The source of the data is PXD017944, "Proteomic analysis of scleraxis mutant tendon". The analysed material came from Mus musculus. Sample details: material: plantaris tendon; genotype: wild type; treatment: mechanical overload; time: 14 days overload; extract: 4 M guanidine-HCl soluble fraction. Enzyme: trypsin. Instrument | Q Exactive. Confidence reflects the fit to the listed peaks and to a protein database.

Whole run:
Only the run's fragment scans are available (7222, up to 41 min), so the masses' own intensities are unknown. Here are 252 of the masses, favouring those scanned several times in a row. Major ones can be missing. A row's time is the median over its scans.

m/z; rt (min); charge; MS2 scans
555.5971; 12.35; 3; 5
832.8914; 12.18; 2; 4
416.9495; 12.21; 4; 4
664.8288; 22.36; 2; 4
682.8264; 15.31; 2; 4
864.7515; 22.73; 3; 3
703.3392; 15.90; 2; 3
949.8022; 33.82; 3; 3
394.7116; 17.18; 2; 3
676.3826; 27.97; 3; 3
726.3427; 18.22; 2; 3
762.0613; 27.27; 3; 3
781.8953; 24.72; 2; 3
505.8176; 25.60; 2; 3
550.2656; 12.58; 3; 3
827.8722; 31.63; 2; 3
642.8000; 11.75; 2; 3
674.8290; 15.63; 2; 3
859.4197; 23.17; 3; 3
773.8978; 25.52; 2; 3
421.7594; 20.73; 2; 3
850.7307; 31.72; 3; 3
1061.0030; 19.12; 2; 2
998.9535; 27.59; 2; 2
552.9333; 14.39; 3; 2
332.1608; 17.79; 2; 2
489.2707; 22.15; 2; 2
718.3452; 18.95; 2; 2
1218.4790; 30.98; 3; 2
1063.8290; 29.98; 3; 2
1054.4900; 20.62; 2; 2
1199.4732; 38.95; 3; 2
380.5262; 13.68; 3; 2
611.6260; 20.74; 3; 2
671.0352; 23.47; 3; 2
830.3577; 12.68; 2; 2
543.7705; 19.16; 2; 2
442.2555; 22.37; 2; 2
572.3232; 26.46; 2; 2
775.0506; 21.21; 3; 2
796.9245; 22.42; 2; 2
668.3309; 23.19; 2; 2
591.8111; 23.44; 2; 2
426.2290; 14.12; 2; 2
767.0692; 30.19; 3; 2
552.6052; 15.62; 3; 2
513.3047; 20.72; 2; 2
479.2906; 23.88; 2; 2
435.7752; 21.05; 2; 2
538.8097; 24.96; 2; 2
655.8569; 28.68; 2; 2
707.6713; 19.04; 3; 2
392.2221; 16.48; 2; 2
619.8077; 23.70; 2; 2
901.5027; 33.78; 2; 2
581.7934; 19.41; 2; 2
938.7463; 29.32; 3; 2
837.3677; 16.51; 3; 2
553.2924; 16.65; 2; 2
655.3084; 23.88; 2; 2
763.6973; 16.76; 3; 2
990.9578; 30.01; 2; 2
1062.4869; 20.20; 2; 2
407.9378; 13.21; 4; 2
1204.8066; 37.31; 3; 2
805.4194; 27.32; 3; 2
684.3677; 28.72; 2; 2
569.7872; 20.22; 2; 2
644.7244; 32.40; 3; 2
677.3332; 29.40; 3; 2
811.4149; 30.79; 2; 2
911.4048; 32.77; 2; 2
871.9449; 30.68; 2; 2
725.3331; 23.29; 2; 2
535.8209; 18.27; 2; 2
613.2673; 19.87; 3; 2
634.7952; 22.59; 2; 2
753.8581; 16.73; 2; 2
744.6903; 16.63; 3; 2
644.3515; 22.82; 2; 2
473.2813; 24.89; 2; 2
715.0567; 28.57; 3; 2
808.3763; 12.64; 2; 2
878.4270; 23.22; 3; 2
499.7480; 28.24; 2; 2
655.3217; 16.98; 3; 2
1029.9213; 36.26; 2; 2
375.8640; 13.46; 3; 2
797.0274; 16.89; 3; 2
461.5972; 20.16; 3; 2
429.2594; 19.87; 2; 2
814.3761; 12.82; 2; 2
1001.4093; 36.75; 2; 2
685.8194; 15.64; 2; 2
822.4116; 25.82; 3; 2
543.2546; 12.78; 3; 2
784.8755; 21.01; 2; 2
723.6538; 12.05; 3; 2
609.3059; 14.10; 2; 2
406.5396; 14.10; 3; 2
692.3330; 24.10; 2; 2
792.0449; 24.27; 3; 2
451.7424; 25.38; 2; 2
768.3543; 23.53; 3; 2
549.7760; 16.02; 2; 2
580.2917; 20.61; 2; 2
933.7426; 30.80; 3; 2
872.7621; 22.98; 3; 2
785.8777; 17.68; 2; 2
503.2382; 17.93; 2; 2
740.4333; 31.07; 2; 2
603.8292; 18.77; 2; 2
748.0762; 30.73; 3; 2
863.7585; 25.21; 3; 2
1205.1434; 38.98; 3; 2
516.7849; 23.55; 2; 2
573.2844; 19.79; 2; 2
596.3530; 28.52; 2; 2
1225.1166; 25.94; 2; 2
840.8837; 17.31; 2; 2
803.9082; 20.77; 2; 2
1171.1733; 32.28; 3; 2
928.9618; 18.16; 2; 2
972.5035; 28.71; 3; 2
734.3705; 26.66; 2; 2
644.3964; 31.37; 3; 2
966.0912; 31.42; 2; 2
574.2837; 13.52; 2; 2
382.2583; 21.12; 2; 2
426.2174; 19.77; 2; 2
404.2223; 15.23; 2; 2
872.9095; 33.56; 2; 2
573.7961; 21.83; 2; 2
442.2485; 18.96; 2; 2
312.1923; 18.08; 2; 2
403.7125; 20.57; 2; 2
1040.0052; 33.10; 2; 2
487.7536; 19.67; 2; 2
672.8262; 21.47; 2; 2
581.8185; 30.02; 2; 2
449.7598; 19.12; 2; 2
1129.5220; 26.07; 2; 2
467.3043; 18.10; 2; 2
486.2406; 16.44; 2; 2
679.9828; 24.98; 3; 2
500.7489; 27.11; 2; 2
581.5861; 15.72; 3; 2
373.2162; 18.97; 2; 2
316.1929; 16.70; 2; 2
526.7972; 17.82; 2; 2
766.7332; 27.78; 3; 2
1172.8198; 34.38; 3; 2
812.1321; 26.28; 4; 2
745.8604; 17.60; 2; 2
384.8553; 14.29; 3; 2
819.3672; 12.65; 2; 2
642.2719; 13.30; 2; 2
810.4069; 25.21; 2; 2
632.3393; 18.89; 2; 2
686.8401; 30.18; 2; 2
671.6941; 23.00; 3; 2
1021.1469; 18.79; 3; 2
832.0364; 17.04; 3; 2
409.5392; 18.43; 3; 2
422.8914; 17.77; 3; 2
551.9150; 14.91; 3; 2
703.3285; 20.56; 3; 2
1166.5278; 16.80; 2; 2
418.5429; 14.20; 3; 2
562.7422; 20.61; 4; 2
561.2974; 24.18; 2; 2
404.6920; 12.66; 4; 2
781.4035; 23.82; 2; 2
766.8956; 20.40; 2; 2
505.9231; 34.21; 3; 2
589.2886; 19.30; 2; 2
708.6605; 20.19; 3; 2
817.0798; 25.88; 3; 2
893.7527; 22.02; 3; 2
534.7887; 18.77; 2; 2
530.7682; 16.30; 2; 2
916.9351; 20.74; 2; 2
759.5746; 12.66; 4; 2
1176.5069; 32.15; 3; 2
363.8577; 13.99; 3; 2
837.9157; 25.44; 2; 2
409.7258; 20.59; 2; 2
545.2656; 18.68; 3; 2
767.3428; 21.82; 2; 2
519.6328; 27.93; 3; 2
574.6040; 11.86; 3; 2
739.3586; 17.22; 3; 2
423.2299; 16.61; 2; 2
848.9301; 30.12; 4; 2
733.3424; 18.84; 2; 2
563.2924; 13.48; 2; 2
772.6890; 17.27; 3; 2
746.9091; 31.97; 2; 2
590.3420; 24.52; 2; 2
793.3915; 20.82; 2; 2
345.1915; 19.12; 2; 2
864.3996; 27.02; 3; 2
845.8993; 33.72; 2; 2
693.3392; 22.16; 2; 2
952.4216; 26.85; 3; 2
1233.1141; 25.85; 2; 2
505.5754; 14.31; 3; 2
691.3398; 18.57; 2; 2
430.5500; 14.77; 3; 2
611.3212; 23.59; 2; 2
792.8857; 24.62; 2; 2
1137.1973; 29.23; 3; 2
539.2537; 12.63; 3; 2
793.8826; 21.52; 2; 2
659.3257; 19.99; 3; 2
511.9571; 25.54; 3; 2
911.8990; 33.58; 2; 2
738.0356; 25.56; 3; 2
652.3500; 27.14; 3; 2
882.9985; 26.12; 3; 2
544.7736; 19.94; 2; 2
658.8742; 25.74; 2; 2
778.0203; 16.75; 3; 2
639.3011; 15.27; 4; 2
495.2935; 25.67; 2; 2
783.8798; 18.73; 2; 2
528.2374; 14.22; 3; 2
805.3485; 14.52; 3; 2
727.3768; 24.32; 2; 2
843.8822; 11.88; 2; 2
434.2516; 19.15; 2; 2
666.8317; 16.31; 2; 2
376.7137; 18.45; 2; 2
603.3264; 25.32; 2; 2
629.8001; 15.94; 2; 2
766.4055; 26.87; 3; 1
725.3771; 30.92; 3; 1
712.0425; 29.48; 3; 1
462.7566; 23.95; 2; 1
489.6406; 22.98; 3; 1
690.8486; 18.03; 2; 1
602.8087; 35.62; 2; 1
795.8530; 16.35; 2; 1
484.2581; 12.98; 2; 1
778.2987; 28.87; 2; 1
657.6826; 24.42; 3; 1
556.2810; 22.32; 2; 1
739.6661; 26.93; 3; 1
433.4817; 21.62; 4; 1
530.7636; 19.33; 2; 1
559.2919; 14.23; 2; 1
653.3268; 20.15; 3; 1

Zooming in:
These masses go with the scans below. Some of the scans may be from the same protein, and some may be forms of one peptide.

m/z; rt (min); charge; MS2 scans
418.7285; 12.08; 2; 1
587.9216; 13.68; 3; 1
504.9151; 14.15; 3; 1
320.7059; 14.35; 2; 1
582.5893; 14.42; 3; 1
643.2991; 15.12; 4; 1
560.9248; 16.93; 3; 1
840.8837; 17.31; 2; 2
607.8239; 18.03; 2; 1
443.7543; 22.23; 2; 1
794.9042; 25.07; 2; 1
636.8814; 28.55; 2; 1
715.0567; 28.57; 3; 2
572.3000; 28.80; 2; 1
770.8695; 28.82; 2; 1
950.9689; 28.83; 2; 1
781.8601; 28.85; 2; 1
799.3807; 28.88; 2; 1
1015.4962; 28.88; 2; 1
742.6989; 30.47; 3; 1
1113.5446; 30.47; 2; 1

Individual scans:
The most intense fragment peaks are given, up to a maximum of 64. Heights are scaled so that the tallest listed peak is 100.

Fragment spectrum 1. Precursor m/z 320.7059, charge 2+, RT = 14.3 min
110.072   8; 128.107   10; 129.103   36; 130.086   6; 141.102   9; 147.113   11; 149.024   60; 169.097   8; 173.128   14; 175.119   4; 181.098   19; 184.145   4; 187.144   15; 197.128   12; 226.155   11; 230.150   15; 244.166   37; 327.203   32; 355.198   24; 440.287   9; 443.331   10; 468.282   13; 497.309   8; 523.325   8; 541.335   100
Explained peaks:
129.103 → a2
541.335 → y6
Call: VGIPALA
Probability correct: 0.15
Lower-ranked matches: VGLPALA (0.15); something unlisted (0.70)
Leucine and isoleucine cannot be told apart here.
From: Kelch-like 7 (Klhl7, A0A0G2JF30), if the peptide is right

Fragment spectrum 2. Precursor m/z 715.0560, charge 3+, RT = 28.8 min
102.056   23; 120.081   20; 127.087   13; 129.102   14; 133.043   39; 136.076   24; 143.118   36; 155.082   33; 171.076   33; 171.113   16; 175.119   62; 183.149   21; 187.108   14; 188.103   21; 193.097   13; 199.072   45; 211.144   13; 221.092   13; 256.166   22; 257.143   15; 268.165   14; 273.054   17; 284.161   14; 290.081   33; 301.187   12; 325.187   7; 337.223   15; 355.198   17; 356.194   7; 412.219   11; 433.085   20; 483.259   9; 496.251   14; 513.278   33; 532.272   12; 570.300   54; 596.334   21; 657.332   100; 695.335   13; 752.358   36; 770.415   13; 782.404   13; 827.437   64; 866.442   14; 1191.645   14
Explained peaks:
102.056 → imm E
127.087 → PG-CO internal
143.118 → a2
155.082 → PG internal
171.076 → P[Oxidation]G internal
171.113 → b2
175.119 → y1
183.149 → PL-CO internal
211.144 → PL internal
256.166 → a3
257.143 → y5^2+
268.165 → GPL internal
284.161 → b3
325.187 → GPLG internal
355.198 → P[Oxidation]GIA internal
412.219 → P[Oxidation]GIAG internal
483.259 → P[Oxidation]GIAGA internal
496.251 → y5-NH3
513.278 → y5
570.300 → y6
596.334 → y13^2+
657.332 → y7
770.415 → y8
827.437 → y9
1191.645 → y13
Call: GLP[Oxidation]GIAGALGEPGPLGISGPP[Oxidation]GAR
Probability correct: 0.30
Lower-ranked matches: something unlisted (0.70)
From: Collagen alpha-2(I) chain (Col1a2, Q01149), if the peptide is right

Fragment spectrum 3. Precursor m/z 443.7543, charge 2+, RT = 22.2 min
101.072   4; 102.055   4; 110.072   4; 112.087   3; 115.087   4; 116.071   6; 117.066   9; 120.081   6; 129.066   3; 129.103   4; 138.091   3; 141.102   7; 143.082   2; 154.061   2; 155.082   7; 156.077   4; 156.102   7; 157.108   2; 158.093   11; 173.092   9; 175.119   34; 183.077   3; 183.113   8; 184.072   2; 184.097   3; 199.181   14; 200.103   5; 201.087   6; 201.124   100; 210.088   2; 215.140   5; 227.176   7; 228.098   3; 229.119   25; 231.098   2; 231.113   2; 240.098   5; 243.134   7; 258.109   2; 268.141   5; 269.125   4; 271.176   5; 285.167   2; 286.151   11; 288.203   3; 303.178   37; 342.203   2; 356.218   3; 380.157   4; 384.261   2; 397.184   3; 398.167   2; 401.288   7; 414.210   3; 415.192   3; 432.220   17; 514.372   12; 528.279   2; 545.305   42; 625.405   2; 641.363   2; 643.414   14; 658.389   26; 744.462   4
Explained peaks:
101.072 → imm Q
102.055 → imm E
112.087 → imm R-NH3
157.108 → y1-H2O
158.093 → y1-NH3
175.119 → y1
199.181 → LI-CO internal
201.124 → a2
215.140 → IE-CO internal
227.176 → LI internal
229.119 → b2
240.098 → EQ-H2O internal
243.134 → IE internal
258.109 → EQ internal
285.167 → y2-H2O
286.151 → y2-NH3
303.178 → y2
342.203 → b3
356.218 → IIE internal
414.210 → y3-H2O
415.192 → y3-NH3
432.220 → y3
528.279 → y4-NH3
545.305 → y4
641.363 → y5-NH3
658.389 → y5
Call: DLIIEQR
Probability correct: 0.99
From: Vigilin (Hdlbp, Q8VDJ3)

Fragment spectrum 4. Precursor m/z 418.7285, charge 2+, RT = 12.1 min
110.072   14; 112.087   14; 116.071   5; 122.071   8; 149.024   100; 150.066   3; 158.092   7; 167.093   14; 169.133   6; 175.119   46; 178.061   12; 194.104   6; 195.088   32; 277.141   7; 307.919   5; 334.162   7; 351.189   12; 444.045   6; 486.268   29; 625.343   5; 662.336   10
Explained peaks:
110.072 → imm H
112.087 → imm R-NH3
158.092 → y1-NH3
167.093 → a2
175.119 → y1
195.088 → b2
334.162 → b3-NH3
351.189 → b3
486.268 → y4
625.343 → y5-NH3
662.336 → b6
Call: GHRPVDR
Probability correct: 0.90
From: Fibrinogen beta chain (Fgb, Q8K0E8)

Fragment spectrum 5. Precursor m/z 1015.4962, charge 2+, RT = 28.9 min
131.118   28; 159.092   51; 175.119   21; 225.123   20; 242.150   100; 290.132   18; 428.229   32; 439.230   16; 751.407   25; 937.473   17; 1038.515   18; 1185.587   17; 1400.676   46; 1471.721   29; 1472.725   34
Explained peaks:
159.092 → imm W
175.119 → y1
225.123 → b2-NH3
242.150 → b2
428.229 → b3
439.230 → y3
751.407 → y6
937.473 → y8
1038.515 → y9
1185.587 → y10
1400.676 → y13
1471.721 → y14
1472.725 → y14 isotope
Call: LQWMAGGTFTGEALQYTR
Probability correct: 0.99
From: Collagen alpha-1(VI) chain (Col6a1, Q04857)

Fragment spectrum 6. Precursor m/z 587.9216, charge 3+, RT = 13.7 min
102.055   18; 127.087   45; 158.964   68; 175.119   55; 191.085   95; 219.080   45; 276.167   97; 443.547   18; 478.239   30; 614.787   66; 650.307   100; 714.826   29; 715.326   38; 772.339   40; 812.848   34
Explained peaks:
102.055 → imm E
175.119 → y1
191.085 → a2
219.080 → b2
276.167 → y2
478.239 → y8^2+
614.787 → y11^2+
650.307 → y12^2+
714.826 → y13^2+
715.326 → y13^2+ isotope
772.339 → y14^2+
Call: M[Oxidation]ADEAGSEAHREGETR
Probability correct: 0.90
From: Fibrinogen alpha chain (Fga, E9PV24)

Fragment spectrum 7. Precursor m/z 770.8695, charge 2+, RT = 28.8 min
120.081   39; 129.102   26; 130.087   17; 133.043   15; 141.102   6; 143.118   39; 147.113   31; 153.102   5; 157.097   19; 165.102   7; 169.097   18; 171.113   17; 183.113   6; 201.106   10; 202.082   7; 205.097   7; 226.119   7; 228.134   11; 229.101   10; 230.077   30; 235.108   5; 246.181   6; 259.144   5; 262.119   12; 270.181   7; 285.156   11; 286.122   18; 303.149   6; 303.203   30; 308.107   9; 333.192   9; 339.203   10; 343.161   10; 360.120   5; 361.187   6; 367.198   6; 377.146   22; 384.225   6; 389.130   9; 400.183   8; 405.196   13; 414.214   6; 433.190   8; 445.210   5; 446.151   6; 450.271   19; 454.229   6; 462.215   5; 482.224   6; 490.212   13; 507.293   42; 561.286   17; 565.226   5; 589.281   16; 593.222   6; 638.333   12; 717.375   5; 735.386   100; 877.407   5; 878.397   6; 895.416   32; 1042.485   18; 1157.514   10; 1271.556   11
Explained peaks:
120.081 → imm F
129.102 → a2
130.087 → y1-NH3
133.043 → imm C(cam)
143.118 → GI-CO internal
147.113 → y1
157.097 → b2
171.113 → GI internal
201.106 → PM-CO internal
202.082 → ND-CO internal
205.097 → GF internal
228.134 → IN internal
229.101 → PM internal
230.077 → ND internal
246.181 → y2
262.119 → GFG internal
270.181 → b3
285.156 → GIN internal
286.122 → PMG internal
303.203 → y3
308.107 → FC[Carbamidomethyl] internal
343.161 → IND internal
361.187 → GFGV internal
367.198 → b4-NH3
377.146 → NDF internal
384.225 → b4
389.130 → C[Carbamidomethyl]PM internal
400.183 → GIND internal
433.190 → PMGF internal
446.151 → C[Carbamidomethyl]PMG internal
450.271 → y4
482.224 → b5-NH3
490.212 → PMGFG internal
507.293 → y5
589.281 → PMGFGV internal
638.333 → y6
735.386 → y7
878.397 → y8-NH3
895.416 → y8
1042.485 → y9
1157.514 → y10
1271.556 → y11
Call: VGINDFC[Carbamidomethyl]PMGFGVK
Probability correct: 0.99
From: Biglycan (Bgn, P28653)

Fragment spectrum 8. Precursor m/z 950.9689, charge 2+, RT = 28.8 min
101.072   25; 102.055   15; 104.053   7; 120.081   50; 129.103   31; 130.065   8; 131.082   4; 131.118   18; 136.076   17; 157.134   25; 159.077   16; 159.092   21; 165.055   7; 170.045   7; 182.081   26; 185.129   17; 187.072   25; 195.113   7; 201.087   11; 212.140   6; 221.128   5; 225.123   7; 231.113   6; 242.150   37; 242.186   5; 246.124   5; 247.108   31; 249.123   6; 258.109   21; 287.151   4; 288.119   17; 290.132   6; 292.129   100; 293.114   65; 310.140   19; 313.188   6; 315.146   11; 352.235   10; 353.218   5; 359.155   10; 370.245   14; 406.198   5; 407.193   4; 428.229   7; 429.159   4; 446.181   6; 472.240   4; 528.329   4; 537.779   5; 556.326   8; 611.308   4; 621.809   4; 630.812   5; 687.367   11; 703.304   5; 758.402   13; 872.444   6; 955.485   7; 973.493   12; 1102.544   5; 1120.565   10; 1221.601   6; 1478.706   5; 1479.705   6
Explained peaks:
101.072 → imm Q
102.055 → imm E
104.053 → imm M
120.081 → imm F
136.076 → imm Y
159.092 → imm W
182.081 → y1
242.186 → b2
258.109 → GEA internal
288.119 → TGE internal
292.129 → y2-H2O
293.114 → y2-NH3
310.140 → y2
313.188 → ALQ internal
352.235 → b3-H2O
353.218 → b3-NH3
359.155 → TGEA internal
370.245 → b3
406.198 → y3-NH3
407.193 → GTFT internal
428.229 → LQW internal
528.329 → a4
556.326 → b4
611.308 → b11^2+
630.812 → b12-H2O^2+
687.367 → b5
758.402 → b6
872.444 → b8
955.485 → b9-H2O
973.493 → b9
1102.544 → b10-H2O
1120.565 → b10
1221.601 → b11
1478.706 → b14
1479.705 → b14 isotope
Call: KLQWMAGGTFTGEALQY
Probability correct: 0.99
From: Collagen alpha-1(VI) chain (Col6a1, Q04857)

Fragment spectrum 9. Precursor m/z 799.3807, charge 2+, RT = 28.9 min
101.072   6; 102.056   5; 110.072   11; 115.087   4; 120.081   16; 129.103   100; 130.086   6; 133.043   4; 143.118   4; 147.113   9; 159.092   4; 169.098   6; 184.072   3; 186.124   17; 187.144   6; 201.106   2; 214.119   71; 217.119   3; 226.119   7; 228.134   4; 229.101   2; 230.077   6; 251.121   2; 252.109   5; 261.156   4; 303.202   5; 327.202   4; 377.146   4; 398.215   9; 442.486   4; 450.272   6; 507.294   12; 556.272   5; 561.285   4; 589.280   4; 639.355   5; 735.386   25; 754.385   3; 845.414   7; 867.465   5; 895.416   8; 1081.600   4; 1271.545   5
Compared with scan 7, this peptide measures about 57.02 Da heavier. Recurring here: that scan's y1, y3, y4, y5, y7, y8 and y11. Shifted by that mass: that scan's b2 to 214.119, b3 to 327.202.
Explained peaks:
120.081 → imm F
129.103 → a1
130.086 → y1-NH3
133.043 → imm C(cam)
147.113 → y1
186.124 → a2
201.106 → PM-CO internal
214.119 → b2
228.134 → IN internal
229.101 → PM internal
230.077 → ND internal
303.202 → y3
327.202 → b3
377.146 → NDF internal
450.272 → y4
507.294 → y5
556.272 → b5
589.280 → PMGFGV internal
735.386 → y7
895.416 → y8
1271.545 → y11
Call: [Carbamidomethyl]-VGINDFC[Carbamidomethyl]PMGFGVK
Probability correct: 0.70
Lower-ranked matches: something unlisted (0.30)
From: Biglycan (Bgn, P28653), if the peptide is right

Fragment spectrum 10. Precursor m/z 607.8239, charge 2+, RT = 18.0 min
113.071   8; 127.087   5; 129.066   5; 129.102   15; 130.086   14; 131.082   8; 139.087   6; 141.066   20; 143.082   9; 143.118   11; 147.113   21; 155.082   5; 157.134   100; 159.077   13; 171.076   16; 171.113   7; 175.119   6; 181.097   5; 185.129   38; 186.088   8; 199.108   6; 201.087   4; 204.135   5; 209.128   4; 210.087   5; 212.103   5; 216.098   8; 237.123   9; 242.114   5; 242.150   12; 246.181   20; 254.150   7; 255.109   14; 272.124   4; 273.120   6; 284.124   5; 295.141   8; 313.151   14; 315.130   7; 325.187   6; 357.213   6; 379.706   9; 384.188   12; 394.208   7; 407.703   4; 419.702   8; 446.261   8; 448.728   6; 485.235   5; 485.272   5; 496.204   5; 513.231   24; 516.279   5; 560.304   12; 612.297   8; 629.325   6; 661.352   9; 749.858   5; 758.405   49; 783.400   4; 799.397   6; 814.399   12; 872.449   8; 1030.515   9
Explained peaks:
129.102 → y1-H2O
130.086 → y1-NH3
131.082 → GT-CO internal
141.066 → GT-H2O internal
143.118 → LG-CO internal
147.113 → y1
157.134 → a2
159.077 → GT internal
171.113 → LG internal
181.097 → PT-H2O internal
185.129 → b2
186.088 → NA internal
199.108 → PT internal
201.087 → AE internal
212.103 → NP internal
216.098 → TN internal
242.150 → b3
246.181 → y2
255.109 → GTN-H2O internal
273.120 → GTN internal
295.141 → TNP-H2O internal
313.151 → TNP internal
315.130 → NAE internal
325.187 → b4-H2O
357.213 → y3-H2O
379.706 → y7^2+
384.188 → PTNA internal
446.261 → y4
513.231 → PTNAE internal
560.304 → y5
612.297 → PTNAEV internal
661.352 → y6
758.405 → y7
872.449 → y8
1030.515 → y10
Call: ALGTNPTNAEVK
Probability correct: 0.99
From: Myosin light chain 1/3, skeletal muscle isoform (Myl1, P05977)

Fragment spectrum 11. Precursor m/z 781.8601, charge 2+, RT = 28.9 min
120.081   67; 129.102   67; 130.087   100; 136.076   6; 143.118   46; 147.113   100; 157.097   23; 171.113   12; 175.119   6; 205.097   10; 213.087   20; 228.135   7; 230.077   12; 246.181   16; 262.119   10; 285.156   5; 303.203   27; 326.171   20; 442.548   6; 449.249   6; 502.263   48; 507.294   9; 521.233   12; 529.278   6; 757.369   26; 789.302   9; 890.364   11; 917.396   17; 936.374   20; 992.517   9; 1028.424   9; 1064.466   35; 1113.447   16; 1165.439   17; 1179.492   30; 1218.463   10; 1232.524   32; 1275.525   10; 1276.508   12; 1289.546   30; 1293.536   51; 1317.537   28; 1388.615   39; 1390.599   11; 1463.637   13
Explained peaks: -
Call: unassigned

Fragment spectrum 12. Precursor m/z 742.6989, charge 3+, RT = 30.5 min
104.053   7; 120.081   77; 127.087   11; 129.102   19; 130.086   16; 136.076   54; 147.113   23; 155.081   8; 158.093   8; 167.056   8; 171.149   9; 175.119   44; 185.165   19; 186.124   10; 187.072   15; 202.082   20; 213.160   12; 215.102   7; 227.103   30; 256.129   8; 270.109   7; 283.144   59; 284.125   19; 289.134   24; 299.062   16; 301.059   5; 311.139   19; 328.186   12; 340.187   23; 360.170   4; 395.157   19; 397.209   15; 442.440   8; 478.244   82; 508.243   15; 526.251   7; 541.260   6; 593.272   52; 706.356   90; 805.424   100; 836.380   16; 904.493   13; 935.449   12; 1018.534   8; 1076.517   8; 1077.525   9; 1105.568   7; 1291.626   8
Explained peaks:
104.053 → imm M
120.081 → imm F
127.087 → GP-CO internal
136.076 → imm Y
155.081 → GP internal
158.093 → y1-NH3
175.119 → y1
185.165 → LV-CO internal
187.072 → EG internal
202.082 → SN internal
213.160 → LV internal
227.103 → PE internal
283.144 → a2
284.125 → EGP internal
289.134 → y2-NH3
311.139 → b2
328.186 → VLD internal
340.187 → PEL internal
360.170 → y3-NH3
397.209 → GPEL internal
478.244 → y4
593.272 → y5
706.356 → y6
805.424 → y7
836.380 → b7
904.493 → y8
935.449 → b8
1018.534 → y9
1105.568 → y10
1291.626 → y12
Call: FYEGPELVADSNVVLDTAMR
Probability correct: 0.99
From: Cartilage oligomeric matrix protein (Comp, Q9R0G6)

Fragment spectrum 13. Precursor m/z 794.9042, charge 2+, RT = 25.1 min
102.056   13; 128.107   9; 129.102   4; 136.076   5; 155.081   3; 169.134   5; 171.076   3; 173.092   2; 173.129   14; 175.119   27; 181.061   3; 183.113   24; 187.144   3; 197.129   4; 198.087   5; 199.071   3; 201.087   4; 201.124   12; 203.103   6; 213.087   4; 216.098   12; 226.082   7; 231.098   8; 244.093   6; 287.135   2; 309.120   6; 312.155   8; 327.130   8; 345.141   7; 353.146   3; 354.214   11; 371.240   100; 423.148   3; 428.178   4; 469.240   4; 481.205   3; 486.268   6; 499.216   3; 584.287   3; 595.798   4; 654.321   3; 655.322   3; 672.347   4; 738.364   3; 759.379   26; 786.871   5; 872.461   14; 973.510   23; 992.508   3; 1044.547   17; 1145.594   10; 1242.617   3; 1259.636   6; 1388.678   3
Explained peaks:
102.056 → imm E
155.081 → TA-H2O internal
169.134 → PV-CO internal
173.092 → TA internal
173.129 → a2
175.119 → y1
183.113 → b2-H2O
197.129 → PV internal
198.087 → NT-H2O internal
201.124 → b2
203.103 → TE-CO internal
213.087 → DP internal
216.098 → NT internal
226.082 → EN-H2O internal
231.098 → TE internal
244.093 → EN internal
287.135 → NTA internal
312.155 → b3-H2O
327.130 → TEN-H2O internal
345.141 → TEN internal
354.214 → y3-NH3
371.240 → y3
469.240 → y4-NH3
486.268 → y4
655.322 → y5-NH3
672.347 → y5
759.379 → y6
872.461 → y7
973.510 → y8
1044.547 → y9
1145.594 → y10
1242.617 → y11-NH3
1259.636 → y11
1388.678 → y12
Call: VTENTATISWDPVR
Probability correct: 0.99
From: Tenascin-N (Tnn, Q80Z71)

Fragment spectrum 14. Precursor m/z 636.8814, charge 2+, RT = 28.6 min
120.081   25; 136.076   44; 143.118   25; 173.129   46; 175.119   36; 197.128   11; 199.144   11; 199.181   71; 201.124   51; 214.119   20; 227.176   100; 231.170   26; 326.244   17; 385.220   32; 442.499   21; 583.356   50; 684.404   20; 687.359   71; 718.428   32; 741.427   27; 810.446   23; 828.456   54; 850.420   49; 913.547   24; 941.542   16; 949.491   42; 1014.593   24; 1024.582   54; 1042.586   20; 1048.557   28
Explained peaks:
231.170 → y2
385.220 → b3
583.356 → b5
684.404 → b6
741.427 → b7
810.446 → b8-H2O
828.456 → b8
913.547 → a9
941.542 → b9
1014.593 → a10
1024.582 → b10-H2O
1042.586 → b10
Call: RLDVVTGSLTVL
Probability correct: 0.99
From: EMILIN-1 (Emilin1, Q99K41)

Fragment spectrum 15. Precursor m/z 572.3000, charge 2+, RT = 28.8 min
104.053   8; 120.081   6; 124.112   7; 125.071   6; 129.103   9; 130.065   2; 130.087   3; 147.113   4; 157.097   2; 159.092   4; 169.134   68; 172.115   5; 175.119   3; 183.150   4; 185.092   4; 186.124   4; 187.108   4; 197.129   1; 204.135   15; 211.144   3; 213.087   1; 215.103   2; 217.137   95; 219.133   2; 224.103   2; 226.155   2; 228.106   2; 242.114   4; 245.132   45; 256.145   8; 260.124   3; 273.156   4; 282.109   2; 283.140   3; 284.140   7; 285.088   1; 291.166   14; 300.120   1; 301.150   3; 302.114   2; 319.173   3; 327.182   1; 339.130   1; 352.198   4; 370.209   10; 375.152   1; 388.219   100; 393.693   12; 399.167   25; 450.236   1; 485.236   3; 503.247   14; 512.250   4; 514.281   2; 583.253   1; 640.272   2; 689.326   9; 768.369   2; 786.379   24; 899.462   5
Explained peaks:
104.053 → imm M
129.103 → y1-H2O
130.087 → y1-NH3
147.113 → y1
157.097 → PS-CO internal
159.092 → imm W
183.150 → LP-CO internal
185.092 → PS internal
186.124 → y2-H2O
187.108 → y2-NH3
204.135 → y2
211.144 → LP internal
213.087 → DP internal
217.137 → a2
224.103 → PSG-H2O internal
242.114 → PSG internal
245.132 → b2
256.145 → PW-CO internal
273.156 → y3-H2O
282.109 → DPS-H2O internal
284.140 → PW internal
291.166 → y3
300.120 → DPS internal
302.114 → WD internal
370.209 → y4-H2O
388.219 → y4
393.693 → y7^2+
399.167 → PWD internal
450.236 → y8^2+
485.236 → y5-H2O
503.247 → y5
512.250 → LPWD internal
583.253 → PWDPS internal
640.272 → PWDPSG internal
689.326 → y6
768.369 → y7-H2O
786.379 → y7
899.462 → y8
Call: IMLPWDPSGK
Probability correct: 0.99
From: Small ribosomal subunit protein uS3 (Rps3, P62908)

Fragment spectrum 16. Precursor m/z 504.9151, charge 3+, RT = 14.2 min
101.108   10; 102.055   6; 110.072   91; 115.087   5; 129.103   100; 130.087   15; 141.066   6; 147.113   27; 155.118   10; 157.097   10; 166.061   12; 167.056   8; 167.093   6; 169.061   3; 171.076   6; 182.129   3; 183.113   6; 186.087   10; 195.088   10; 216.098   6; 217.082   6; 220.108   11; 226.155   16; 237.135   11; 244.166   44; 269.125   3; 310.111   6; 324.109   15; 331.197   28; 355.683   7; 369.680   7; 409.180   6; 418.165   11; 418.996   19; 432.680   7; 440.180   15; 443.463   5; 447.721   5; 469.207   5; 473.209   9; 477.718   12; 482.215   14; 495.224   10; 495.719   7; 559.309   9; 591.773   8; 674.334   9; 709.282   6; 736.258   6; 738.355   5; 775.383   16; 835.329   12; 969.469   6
Explained peaks:
101.108 → a1
102.055 → imm E
110.072 → imm H
129.103 → y1-H2O
130.087 → y1-NH3
147.113 → y1
157.097 → y3-H2O^2+
167.093 → GH-CO internal
182.129 → b2-H2O
183.113 → b2-NH3
186.087 → AN internal
195.088 → GH internal
216.098 → NT internal
217.082 → TD internal
226.155 → y2-H2O
244.166 → y2
331.197 → y3
369.680 → b7^2+
447.721 → y8-H2O^2+
469.207 → b9-NH3^2+
477.718 → b9^2+
559.309 → y5
591.773 → b11^2+
674.334 → y6
738.355 → b7
775.383 → y7
969.469 → y9
Call: KANTEGHTDIDSPK
Probability correct: 0.99
From: Tenascin-N (Tnn, Q80Z71)

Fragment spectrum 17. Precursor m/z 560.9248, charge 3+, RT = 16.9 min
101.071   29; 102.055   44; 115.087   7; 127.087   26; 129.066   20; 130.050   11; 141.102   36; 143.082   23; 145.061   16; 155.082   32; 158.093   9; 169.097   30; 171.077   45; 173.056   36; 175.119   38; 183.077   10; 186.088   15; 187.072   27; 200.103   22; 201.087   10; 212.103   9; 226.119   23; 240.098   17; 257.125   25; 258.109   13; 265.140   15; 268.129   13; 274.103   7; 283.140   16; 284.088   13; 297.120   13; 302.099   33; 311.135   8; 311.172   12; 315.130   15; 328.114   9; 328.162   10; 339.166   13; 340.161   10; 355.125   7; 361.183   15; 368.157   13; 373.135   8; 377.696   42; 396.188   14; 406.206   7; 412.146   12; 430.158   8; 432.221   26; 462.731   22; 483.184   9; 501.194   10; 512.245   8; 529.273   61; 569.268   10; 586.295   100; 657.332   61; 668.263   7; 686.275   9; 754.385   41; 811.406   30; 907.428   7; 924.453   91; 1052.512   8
Explained peaks:
102.055 → imm E
145.061 → a2
158.093 → y1-NH3
173.056 → b2
175.119 → y1
200.103 → GAA internal
226.119 → AGP internal
240.098 → AGE-H2O internal
257.125 → GAAG internal
258.109 → AGE internal
265.140 → y5^2+
274.103 → a3
283.140 → GPAG internal
284.088 → b3-H2O
302.099 → b3
328.162 → y7-H2O^2+
339.166 → PGPS internal
361.183 → y3
396.188 → PGPSG internal
432.221 → y4
462.731 → y10^2+
512.245 → y5-NH3
529.273 → y5
569.268 → y6-NH3
586.295 → y6
907.428 → y10-NH3
924.453 → y10
Call: DGETGAAGPPGPSGPAGER as its M+1 isotope
Probability correct: 0.90

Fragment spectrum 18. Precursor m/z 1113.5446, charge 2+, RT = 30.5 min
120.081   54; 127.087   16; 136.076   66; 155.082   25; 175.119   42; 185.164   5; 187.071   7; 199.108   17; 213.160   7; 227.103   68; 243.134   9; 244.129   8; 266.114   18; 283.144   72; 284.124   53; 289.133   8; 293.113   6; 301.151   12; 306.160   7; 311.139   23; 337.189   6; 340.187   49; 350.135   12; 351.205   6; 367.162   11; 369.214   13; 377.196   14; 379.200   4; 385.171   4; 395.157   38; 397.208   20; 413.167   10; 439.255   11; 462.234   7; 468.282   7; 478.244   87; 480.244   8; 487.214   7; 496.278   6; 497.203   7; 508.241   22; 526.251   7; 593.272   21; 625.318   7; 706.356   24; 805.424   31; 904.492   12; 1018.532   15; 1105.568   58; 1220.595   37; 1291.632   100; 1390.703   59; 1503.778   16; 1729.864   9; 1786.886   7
Same neutral mass as scan 12, in a different charge state and at about the same time. Recurring here: scan 12's y4, y5, y6, y7, y8, y9, y10 and y12.
Explained peaks:
120.081 → imm F
127.087 → GP-CO internal
136.076 → imm Y
155.082 → GP internal
175.119 → y1
185.164 → LV-CO internal
187.071 → EG internal
199.108 → PE-CO internal
213.160 → LV internal
227.103 → PE internal
243.134 → EL internal
266.114 → EGP-H2O internal
283.144 → a2
284.124 → EGP internal
289.133 → y2-NH3
293.113 → YE internal
301.151 → SNV internal
306.160 → y2
311.139 → b2
340.187 → PEL internal
350.135 → YEG internal
377.196 → y3
397.208 → GPEL internal
413.167 → EGPE internal
439.255 → PELV internal
478.244 → y4
497.203 → b4
593.272 → y5
625.318 → PELVAD internal
706.356 → y6
805.424 → y7
904.492 → y8
1018.532 → y9
1105.568 → y10
1220.595 → y11
1291.632 → y12
1390.703 → y13
1503.778 → y14
1786.886 → y17
Call: FYEGPELVADSNVVLDTAMR
Probability correct: 0.99
From: Cartilage oligomeric matrix protein (Comp, Q9R0G6)

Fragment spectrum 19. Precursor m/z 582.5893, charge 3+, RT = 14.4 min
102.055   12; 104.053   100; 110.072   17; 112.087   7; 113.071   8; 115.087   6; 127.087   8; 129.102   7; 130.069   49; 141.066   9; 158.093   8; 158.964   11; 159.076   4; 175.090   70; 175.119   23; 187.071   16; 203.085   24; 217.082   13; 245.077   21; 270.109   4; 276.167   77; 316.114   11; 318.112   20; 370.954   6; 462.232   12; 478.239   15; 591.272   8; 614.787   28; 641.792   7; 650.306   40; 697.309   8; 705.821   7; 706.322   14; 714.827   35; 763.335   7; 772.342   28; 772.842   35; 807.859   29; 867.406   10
Compared with scan 6, the neutral mass is about 16.00 Da lighter. Shared peaks include scan 6's y1, y2, y8^2+, y11^2+, y12^2+, y13^2+ and y14^2+. Shifted by that mass: that scan's b2 to 203.085.
Explained peaks:
102.055 → imm E
104.053 → imm M
110.072 → imm H
112.087 → imm R-NH3
158.093 → y1-NH3
159.076 → AD-CO internal
175.090 → a2
175.119 → y1
187.071 → AD internal
203.085 → b2
217.082 → SE internal
245.077 → DE internal
276.167 → y2
316.114 → ADE internal
318.112 → b3
462.232 → y4
478.239 → y8^2+
591.272 → y5
614.787 → y11^2+
641.792 → y12-NH3^2+
650.306 → y12^2+
705.821 → y13-H2O^2+
714.827 → y13^2+
763.335 → y14-H2O^2+
772.342 → y14^2+
772.842 → y14^2+ isotope
807.859 → y15^2+
867.406 → y7-NH3
Call: MADEAGSEAHREGETR
Probability correct: 0.99
From: Fibrinogen alpha chain (Fga, E9PV24)

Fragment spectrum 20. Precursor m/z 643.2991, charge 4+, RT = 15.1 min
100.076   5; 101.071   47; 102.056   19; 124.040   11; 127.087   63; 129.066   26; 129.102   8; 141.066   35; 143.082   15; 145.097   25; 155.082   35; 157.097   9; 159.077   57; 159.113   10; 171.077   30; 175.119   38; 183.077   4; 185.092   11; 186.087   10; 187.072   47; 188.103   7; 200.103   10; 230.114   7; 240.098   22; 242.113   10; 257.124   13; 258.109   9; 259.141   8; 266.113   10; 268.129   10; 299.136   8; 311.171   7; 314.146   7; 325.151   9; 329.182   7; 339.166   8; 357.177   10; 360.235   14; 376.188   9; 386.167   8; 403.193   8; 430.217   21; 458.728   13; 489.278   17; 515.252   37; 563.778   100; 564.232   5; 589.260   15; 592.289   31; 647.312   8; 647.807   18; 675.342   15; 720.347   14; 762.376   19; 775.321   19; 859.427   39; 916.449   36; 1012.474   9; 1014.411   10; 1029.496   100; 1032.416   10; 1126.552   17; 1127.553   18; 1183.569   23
Explained peaks: -
Call: none found

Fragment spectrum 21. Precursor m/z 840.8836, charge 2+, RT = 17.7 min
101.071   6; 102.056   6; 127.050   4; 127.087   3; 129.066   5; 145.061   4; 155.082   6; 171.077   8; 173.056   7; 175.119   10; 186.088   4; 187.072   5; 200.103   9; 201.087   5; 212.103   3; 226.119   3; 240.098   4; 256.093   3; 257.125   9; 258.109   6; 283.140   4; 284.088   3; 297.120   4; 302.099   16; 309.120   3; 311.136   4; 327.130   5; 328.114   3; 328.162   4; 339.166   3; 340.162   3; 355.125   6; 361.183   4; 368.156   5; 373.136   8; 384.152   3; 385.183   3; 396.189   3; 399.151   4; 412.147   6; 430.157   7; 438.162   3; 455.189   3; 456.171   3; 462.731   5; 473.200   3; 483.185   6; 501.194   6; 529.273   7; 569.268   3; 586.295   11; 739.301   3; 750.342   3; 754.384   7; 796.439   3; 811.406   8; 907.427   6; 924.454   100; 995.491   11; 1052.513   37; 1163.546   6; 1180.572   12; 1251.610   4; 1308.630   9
Explained peaks:
101.071 → imm Q
102.056 → imm E
175.119 → y1
187.072 → b2
462.731 → y6^2+
907.427 → y6-NH3
924.454 → y6
1052.513 → y7
Call: DAPEDTQYFLYYR
Probability correct: 0.35
Lower-ranked matches: DGETGAAGPPGPSGPAGER as its M+1 isotope (0.05); something unlisted (0.60)
The fragments do not clearly separate these candidates.
From: Interleukin-5 receptor subunit alpha (Il5ra, P21183), if the peptide is right

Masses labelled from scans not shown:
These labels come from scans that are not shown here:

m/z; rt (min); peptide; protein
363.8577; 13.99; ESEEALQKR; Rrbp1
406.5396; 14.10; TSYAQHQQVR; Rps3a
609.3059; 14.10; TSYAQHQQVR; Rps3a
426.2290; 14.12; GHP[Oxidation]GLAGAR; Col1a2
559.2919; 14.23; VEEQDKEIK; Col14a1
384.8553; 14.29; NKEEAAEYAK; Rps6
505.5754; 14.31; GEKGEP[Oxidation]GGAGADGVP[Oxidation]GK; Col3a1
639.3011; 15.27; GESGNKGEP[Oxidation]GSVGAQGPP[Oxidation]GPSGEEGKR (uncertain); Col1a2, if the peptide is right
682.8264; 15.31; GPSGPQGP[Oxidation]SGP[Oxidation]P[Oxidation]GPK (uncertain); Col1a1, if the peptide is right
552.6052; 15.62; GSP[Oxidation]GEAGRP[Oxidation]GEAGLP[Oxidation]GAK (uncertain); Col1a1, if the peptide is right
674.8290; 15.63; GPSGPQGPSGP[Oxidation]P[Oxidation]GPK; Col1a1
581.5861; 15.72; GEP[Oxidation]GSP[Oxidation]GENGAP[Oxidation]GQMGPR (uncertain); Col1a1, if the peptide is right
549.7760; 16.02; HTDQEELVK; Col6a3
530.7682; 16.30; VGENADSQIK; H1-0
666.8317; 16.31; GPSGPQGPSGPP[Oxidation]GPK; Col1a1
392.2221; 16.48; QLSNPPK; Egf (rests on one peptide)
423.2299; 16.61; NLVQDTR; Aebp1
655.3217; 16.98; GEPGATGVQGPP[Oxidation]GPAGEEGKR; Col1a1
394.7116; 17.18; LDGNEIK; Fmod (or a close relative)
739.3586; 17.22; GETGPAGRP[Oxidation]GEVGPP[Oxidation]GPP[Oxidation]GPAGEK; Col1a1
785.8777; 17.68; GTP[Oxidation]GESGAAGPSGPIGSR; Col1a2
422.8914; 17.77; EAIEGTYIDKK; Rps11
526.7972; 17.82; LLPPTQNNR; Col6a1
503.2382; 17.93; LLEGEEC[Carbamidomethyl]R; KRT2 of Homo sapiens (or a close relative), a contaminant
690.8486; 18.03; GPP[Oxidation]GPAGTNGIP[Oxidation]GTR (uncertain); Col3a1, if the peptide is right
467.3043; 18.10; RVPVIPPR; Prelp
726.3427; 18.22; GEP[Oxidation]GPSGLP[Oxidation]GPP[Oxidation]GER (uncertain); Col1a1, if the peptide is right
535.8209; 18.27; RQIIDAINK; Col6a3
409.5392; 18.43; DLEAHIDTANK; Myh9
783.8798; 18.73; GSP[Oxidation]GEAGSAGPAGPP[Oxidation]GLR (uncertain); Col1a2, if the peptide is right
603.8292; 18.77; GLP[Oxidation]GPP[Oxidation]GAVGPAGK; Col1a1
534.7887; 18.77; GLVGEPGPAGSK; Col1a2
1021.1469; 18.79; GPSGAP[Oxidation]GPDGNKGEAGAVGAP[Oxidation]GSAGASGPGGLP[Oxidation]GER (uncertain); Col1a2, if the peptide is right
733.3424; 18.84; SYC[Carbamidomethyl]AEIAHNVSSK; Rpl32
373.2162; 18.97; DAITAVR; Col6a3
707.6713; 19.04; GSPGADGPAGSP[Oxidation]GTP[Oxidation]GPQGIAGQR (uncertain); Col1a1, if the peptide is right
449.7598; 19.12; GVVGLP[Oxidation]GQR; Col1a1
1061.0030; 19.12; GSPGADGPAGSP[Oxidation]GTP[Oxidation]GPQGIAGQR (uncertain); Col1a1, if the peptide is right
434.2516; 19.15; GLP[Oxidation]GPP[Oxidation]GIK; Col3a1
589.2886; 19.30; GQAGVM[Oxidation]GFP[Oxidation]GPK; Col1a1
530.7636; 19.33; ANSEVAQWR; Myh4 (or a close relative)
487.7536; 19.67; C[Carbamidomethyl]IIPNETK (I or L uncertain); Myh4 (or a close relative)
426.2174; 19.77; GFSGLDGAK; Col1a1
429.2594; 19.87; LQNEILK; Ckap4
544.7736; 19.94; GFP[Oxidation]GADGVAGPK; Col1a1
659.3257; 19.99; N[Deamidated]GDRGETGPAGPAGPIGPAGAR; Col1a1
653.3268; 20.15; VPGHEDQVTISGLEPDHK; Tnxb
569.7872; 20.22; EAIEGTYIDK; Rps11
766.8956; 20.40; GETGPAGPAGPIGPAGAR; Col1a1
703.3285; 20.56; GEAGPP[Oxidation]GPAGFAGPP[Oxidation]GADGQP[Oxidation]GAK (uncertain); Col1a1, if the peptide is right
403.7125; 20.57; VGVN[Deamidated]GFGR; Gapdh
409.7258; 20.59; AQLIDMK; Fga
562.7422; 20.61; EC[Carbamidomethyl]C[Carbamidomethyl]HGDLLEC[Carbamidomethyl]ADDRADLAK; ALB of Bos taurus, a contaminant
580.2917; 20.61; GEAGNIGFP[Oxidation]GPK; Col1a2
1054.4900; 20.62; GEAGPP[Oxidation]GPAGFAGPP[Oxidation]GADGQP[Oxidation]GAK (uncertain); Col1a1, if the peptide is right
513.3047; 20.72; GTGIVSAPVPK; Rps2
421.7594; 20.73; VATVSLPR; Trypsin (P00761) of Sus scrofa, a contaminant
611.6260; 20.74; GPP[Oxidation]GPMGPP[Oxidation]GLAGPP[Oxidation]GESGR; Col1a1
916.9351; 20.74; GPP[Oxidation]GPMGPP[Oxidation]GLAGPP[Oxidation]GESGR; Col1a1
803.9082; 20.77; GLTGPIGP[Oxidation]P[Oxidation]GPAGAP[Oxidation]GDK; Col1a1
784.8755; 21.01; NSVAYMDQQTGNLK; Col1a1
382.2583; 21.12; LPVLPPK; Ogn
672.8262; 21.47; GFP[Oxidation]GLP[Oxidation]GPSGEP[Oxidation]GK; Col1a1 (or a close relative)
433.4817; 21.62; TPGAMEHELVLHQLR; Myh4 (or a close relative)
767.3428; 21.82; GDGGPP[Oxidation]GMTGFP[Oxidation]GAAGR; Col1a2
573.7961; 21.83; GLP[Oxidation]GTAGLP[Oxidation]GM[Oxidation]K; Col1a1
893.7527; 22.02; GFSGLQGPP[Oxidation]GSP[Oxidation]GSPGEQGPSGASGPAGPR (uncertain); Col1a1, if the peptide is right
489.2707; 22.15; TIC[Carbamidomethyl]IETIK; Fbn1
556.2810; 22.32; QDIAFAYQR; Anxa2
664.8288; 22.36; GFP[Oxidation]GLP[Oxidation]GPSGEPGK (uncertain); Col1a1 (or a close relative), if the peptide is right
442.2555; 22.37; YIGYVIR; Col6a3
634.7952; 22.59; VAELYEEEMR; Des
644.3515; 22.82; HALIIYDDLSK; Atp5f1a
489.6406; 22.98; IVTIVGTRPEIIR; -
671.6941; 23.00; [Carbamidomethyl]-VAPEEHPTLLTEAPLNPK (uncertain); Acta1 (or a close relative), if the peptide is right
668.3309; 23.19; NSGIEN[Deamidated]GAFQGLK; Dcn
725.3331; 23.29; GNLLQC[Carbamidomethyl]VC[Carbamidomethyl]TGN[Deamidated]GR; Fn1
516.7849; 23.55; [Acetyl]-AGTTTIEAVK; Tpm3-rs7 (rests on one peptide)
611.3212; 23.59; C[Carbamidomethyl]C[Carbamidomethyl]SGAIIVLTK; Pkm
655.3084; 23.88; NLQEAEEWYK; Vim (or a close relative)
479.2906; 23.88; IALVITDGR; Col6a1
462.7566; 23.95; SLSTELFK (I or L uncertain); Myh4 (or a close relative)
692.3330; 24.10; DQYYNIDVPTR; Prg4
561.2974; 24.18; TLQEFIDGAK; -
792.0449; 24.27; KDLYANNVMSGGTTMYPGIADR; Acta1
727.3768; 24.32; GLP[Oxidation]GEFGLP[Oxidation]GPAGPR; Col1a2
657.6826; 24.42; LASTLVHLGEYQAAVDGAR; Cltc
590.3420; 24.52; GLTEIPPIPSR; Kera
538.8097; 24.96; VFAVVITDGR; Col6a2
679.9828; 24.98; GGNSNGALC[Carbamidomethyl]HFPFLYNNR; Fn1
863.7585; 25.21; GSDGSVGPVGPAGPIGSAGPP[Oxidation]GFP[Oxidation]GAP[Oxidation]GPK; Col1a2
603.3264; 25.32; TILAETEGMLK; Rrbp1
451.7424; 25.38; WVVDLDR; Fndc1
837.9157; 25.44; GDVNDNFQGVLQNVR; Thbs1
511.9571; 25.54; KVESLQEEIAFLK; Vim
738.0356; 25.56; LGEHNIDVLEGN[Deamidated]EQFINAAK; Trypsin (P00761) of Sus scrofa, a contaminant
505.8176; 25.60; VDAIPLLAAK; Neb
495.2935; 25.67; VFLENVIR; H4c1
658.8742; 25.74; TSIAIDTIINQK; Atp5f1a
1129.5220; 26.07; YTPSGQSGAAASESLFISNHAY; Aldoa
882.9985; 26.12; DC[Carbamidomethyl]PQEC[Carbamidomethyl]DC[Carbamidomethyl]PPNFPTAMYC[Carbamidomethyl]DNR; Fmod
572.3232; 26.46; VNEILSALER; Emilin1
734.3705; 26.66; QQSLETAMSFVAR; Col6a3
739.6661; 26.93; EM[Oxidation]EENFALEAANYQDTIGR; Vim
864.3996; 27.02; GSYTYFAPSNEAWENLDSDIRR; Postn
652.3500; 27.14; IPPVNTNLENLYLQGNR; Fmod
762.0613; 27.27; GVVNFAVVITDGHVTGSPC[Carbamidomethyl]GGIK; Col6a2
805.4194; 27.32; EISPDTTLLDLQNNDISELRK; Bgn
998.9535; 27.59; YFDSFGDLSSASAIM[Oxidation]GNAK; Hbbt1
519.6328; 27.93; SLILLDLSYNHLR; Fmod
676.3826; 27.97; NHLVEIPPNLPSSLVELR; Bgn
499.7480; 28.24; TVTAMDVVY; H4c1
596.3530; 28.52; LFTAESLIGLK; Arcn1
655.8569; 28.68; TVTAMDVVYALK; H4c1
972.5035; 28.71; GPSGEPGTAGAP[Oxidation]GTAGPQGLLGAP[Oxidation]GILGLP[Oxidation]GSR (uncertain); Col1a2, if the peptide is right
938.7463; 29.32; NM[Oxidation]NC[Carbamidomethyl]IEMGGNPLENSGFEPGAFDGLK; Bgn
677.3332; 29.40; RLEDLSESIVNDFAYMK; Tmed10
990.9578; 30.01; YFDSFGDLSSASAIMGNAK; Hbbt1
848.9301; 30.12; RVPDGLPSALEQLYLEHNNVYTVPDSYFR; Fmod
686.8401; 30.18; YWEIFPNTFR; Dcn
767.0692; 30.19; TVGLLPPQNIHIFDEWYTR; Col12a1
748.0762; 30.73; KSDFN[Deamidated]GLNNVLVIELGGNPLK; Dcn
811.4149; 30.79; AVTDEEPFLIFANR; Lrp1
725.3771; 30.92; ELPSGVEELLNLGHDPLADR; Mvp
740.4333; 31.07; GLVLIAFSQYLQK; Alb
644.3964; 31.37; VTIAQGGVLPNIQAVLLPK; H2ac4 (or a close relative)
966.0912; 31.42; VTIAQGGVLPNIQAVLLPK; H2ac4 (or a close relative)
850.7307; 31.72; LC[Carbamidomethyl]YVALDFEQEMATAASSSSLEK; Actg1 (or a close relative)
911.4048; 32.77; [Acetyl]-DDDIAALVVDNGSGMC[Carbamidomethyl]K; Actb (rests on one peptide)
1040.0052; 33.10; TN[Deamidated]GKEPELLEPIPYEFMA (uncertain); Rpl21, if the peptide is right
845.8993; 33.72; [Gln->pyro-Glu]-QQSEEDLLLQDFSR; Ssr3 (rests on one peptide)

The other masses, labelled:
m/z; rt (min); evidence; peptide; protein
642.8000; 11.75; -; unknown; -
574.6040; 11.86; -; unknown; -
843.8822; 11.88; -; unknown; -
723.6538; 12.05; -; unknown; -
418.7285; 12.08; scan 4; GHRPVDR; Fgb
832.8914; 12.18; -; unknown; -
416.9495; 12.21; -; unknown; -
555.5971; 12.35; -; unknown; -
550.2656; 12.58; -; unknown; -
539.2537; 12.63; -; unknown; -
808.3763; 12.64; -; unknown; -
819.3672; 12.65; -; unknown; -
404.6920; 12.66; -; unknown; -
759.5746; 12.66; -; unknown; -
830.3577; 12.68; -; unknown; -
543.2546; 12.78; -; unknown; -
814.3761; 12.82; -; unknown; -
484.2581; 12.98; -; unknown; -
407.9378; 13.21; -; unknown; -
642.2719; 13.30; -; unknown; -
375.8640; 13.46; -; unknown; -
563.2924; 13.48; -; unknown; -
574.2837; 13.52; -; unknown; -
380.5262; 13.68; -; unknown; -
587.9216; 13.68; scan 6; M[Oxidation]ADEAGSEAHREGETR; Fga
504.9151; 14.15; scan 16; KANTEGHTDIDSPK; Tnn
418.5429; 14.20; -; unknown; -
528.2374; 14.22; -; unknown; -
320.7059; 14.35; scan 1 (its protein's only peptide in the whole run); VGIPALA (only a guess); Klhl7, if the peptide is right (rests on one peptide)
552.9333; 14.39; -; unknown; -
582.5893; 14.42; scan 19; MADEAGSEAHREGETR; Fga
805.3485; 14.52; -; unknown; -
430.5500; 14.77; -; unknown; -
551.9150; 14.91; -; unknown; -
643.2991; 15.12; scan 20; unknown; -
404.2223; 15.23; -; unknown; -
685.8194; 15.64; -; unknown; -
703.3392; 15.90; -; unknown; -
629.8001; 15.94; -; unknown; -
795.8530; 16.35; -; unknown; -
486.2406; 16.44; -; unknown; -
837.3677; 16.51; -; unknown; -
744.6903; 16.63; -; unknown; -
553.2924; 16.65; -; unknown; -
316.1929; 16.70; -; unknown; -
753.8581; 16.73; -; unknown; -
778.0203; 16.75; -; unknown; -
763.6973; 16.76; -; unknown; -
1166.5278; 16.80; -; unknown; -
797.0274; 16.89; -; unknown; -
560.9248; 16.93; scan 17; DGETGAAGPPGPSGPAGER as its M+1 isotope; -
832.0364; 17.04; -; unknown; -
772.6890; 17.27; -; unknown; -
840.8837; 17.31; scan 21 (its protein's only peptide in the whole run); DAPEDTQYFLYYR (only a guess); Il5ra, if the peptide is right (rests on one peptide)
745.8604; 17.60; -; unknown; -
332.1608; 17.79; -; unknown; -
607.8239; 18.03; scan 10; ALGTNPTNAEVK; Myl1
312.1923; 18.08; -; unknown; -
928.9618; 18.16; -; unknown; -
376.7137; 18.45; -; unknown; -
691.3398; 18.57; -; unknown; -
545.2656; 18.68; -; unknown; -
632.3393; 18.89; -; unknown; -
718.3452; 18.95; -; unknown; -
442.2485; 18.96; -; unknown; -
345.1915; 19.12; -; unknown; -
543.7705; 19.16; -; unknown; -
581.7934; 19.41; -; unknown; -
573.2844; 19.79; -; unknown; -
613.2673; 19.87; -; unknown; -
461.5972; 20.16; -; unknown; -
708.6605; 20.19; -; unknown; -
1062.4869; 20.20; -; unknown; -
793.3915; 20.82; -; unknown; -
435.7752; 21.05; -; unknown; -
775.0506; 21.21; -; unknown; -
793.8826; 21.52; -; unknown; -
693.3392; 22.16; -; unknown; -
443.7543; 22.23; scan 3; DLIIEQR; Hdlbp
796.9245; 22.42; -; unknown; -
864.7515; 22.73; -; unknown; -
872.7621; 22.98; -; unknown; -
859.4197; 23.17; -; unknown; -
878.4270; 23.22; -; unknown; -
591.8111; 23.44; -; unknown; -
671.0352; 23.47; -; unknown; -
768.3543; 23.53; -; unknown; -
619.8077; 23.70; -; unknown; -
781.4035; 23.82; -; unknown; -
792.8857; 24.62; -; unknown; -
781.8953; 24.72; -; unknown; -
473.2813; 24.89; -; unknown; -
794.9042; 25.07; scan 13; VTENTATISWDPVR; Tnn
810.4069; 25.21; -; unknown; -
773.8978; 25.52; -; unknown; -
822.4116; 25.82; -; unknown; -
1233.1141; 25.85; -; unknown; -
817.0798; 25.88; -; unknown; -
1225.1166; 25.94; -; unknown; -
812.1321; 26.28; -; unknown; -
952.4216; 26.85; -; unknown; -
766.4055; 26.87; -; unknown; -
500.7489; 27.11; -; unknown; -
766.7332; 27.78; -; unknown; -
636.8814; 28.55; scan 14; RLDVVTGSLTVL; Emilin1
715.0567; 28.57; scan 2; GLP[Oxidation]GIAGALGEPGPLGISGPP[Oxidation]GAR (only a guess); Col1a2, if the peptide is right
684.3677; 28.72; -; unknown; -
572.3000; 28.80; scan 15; IMLPWDPSGK; Rps3
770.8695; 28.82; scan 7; VGINDFC[Carbamidomethyl]PMGFGVK; Bgn
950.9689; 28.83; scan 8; KLQWMAGGTFTGEALQY; Col6a1
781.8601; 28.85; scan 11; unknown; -
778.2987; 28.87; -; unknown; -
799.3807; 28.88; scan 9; [Carbamidomethyl]-VGINDFC[Carbamidomethyl]PMGFGVK (uncertain); Bgn, if the peptide is right
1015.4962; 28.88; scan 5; LQWMAGGTFTGEALQYTR; Col6a1
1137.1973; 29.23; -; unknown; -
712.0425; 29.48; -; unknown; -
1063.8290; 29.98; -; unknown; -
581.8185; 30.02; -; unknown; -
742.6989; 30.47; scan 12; FYEGPELVADSNVVLDTAMR; Comp
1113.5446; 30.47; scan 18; FYEGPELVADSNVVLDTAMR; Comp
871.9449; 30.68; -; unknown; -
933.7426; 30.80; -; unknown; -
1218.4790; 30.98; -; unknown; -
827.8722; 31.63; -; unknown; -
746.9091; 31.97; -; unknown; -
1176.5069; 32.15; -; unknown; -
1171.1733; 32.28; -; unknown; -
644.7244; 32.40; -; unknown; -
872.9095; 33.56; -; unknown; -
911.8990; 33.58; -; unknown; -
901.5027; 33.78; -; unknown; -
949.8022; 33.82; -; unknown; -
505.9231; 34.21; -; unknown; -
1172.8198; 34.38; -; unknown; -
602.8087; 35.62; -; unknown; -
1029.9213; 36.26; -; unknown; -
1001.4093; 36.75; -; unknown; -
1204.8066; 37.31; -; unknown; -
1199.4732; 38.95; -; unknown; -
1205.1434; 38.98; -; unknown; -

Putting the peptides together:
- Scans 5 and 8: 2 peptides of Collagen alpha-1(VI) chain (Col6a1, Q04857). These scans cover residues 692-710 of its 1025 residues.
- Scans 13 and 16: 2 peptides of Tenascin-N (Tnn, Q80Z71). These scans cover residues 1050-1063 and 1158-1171 of its 1560 residues.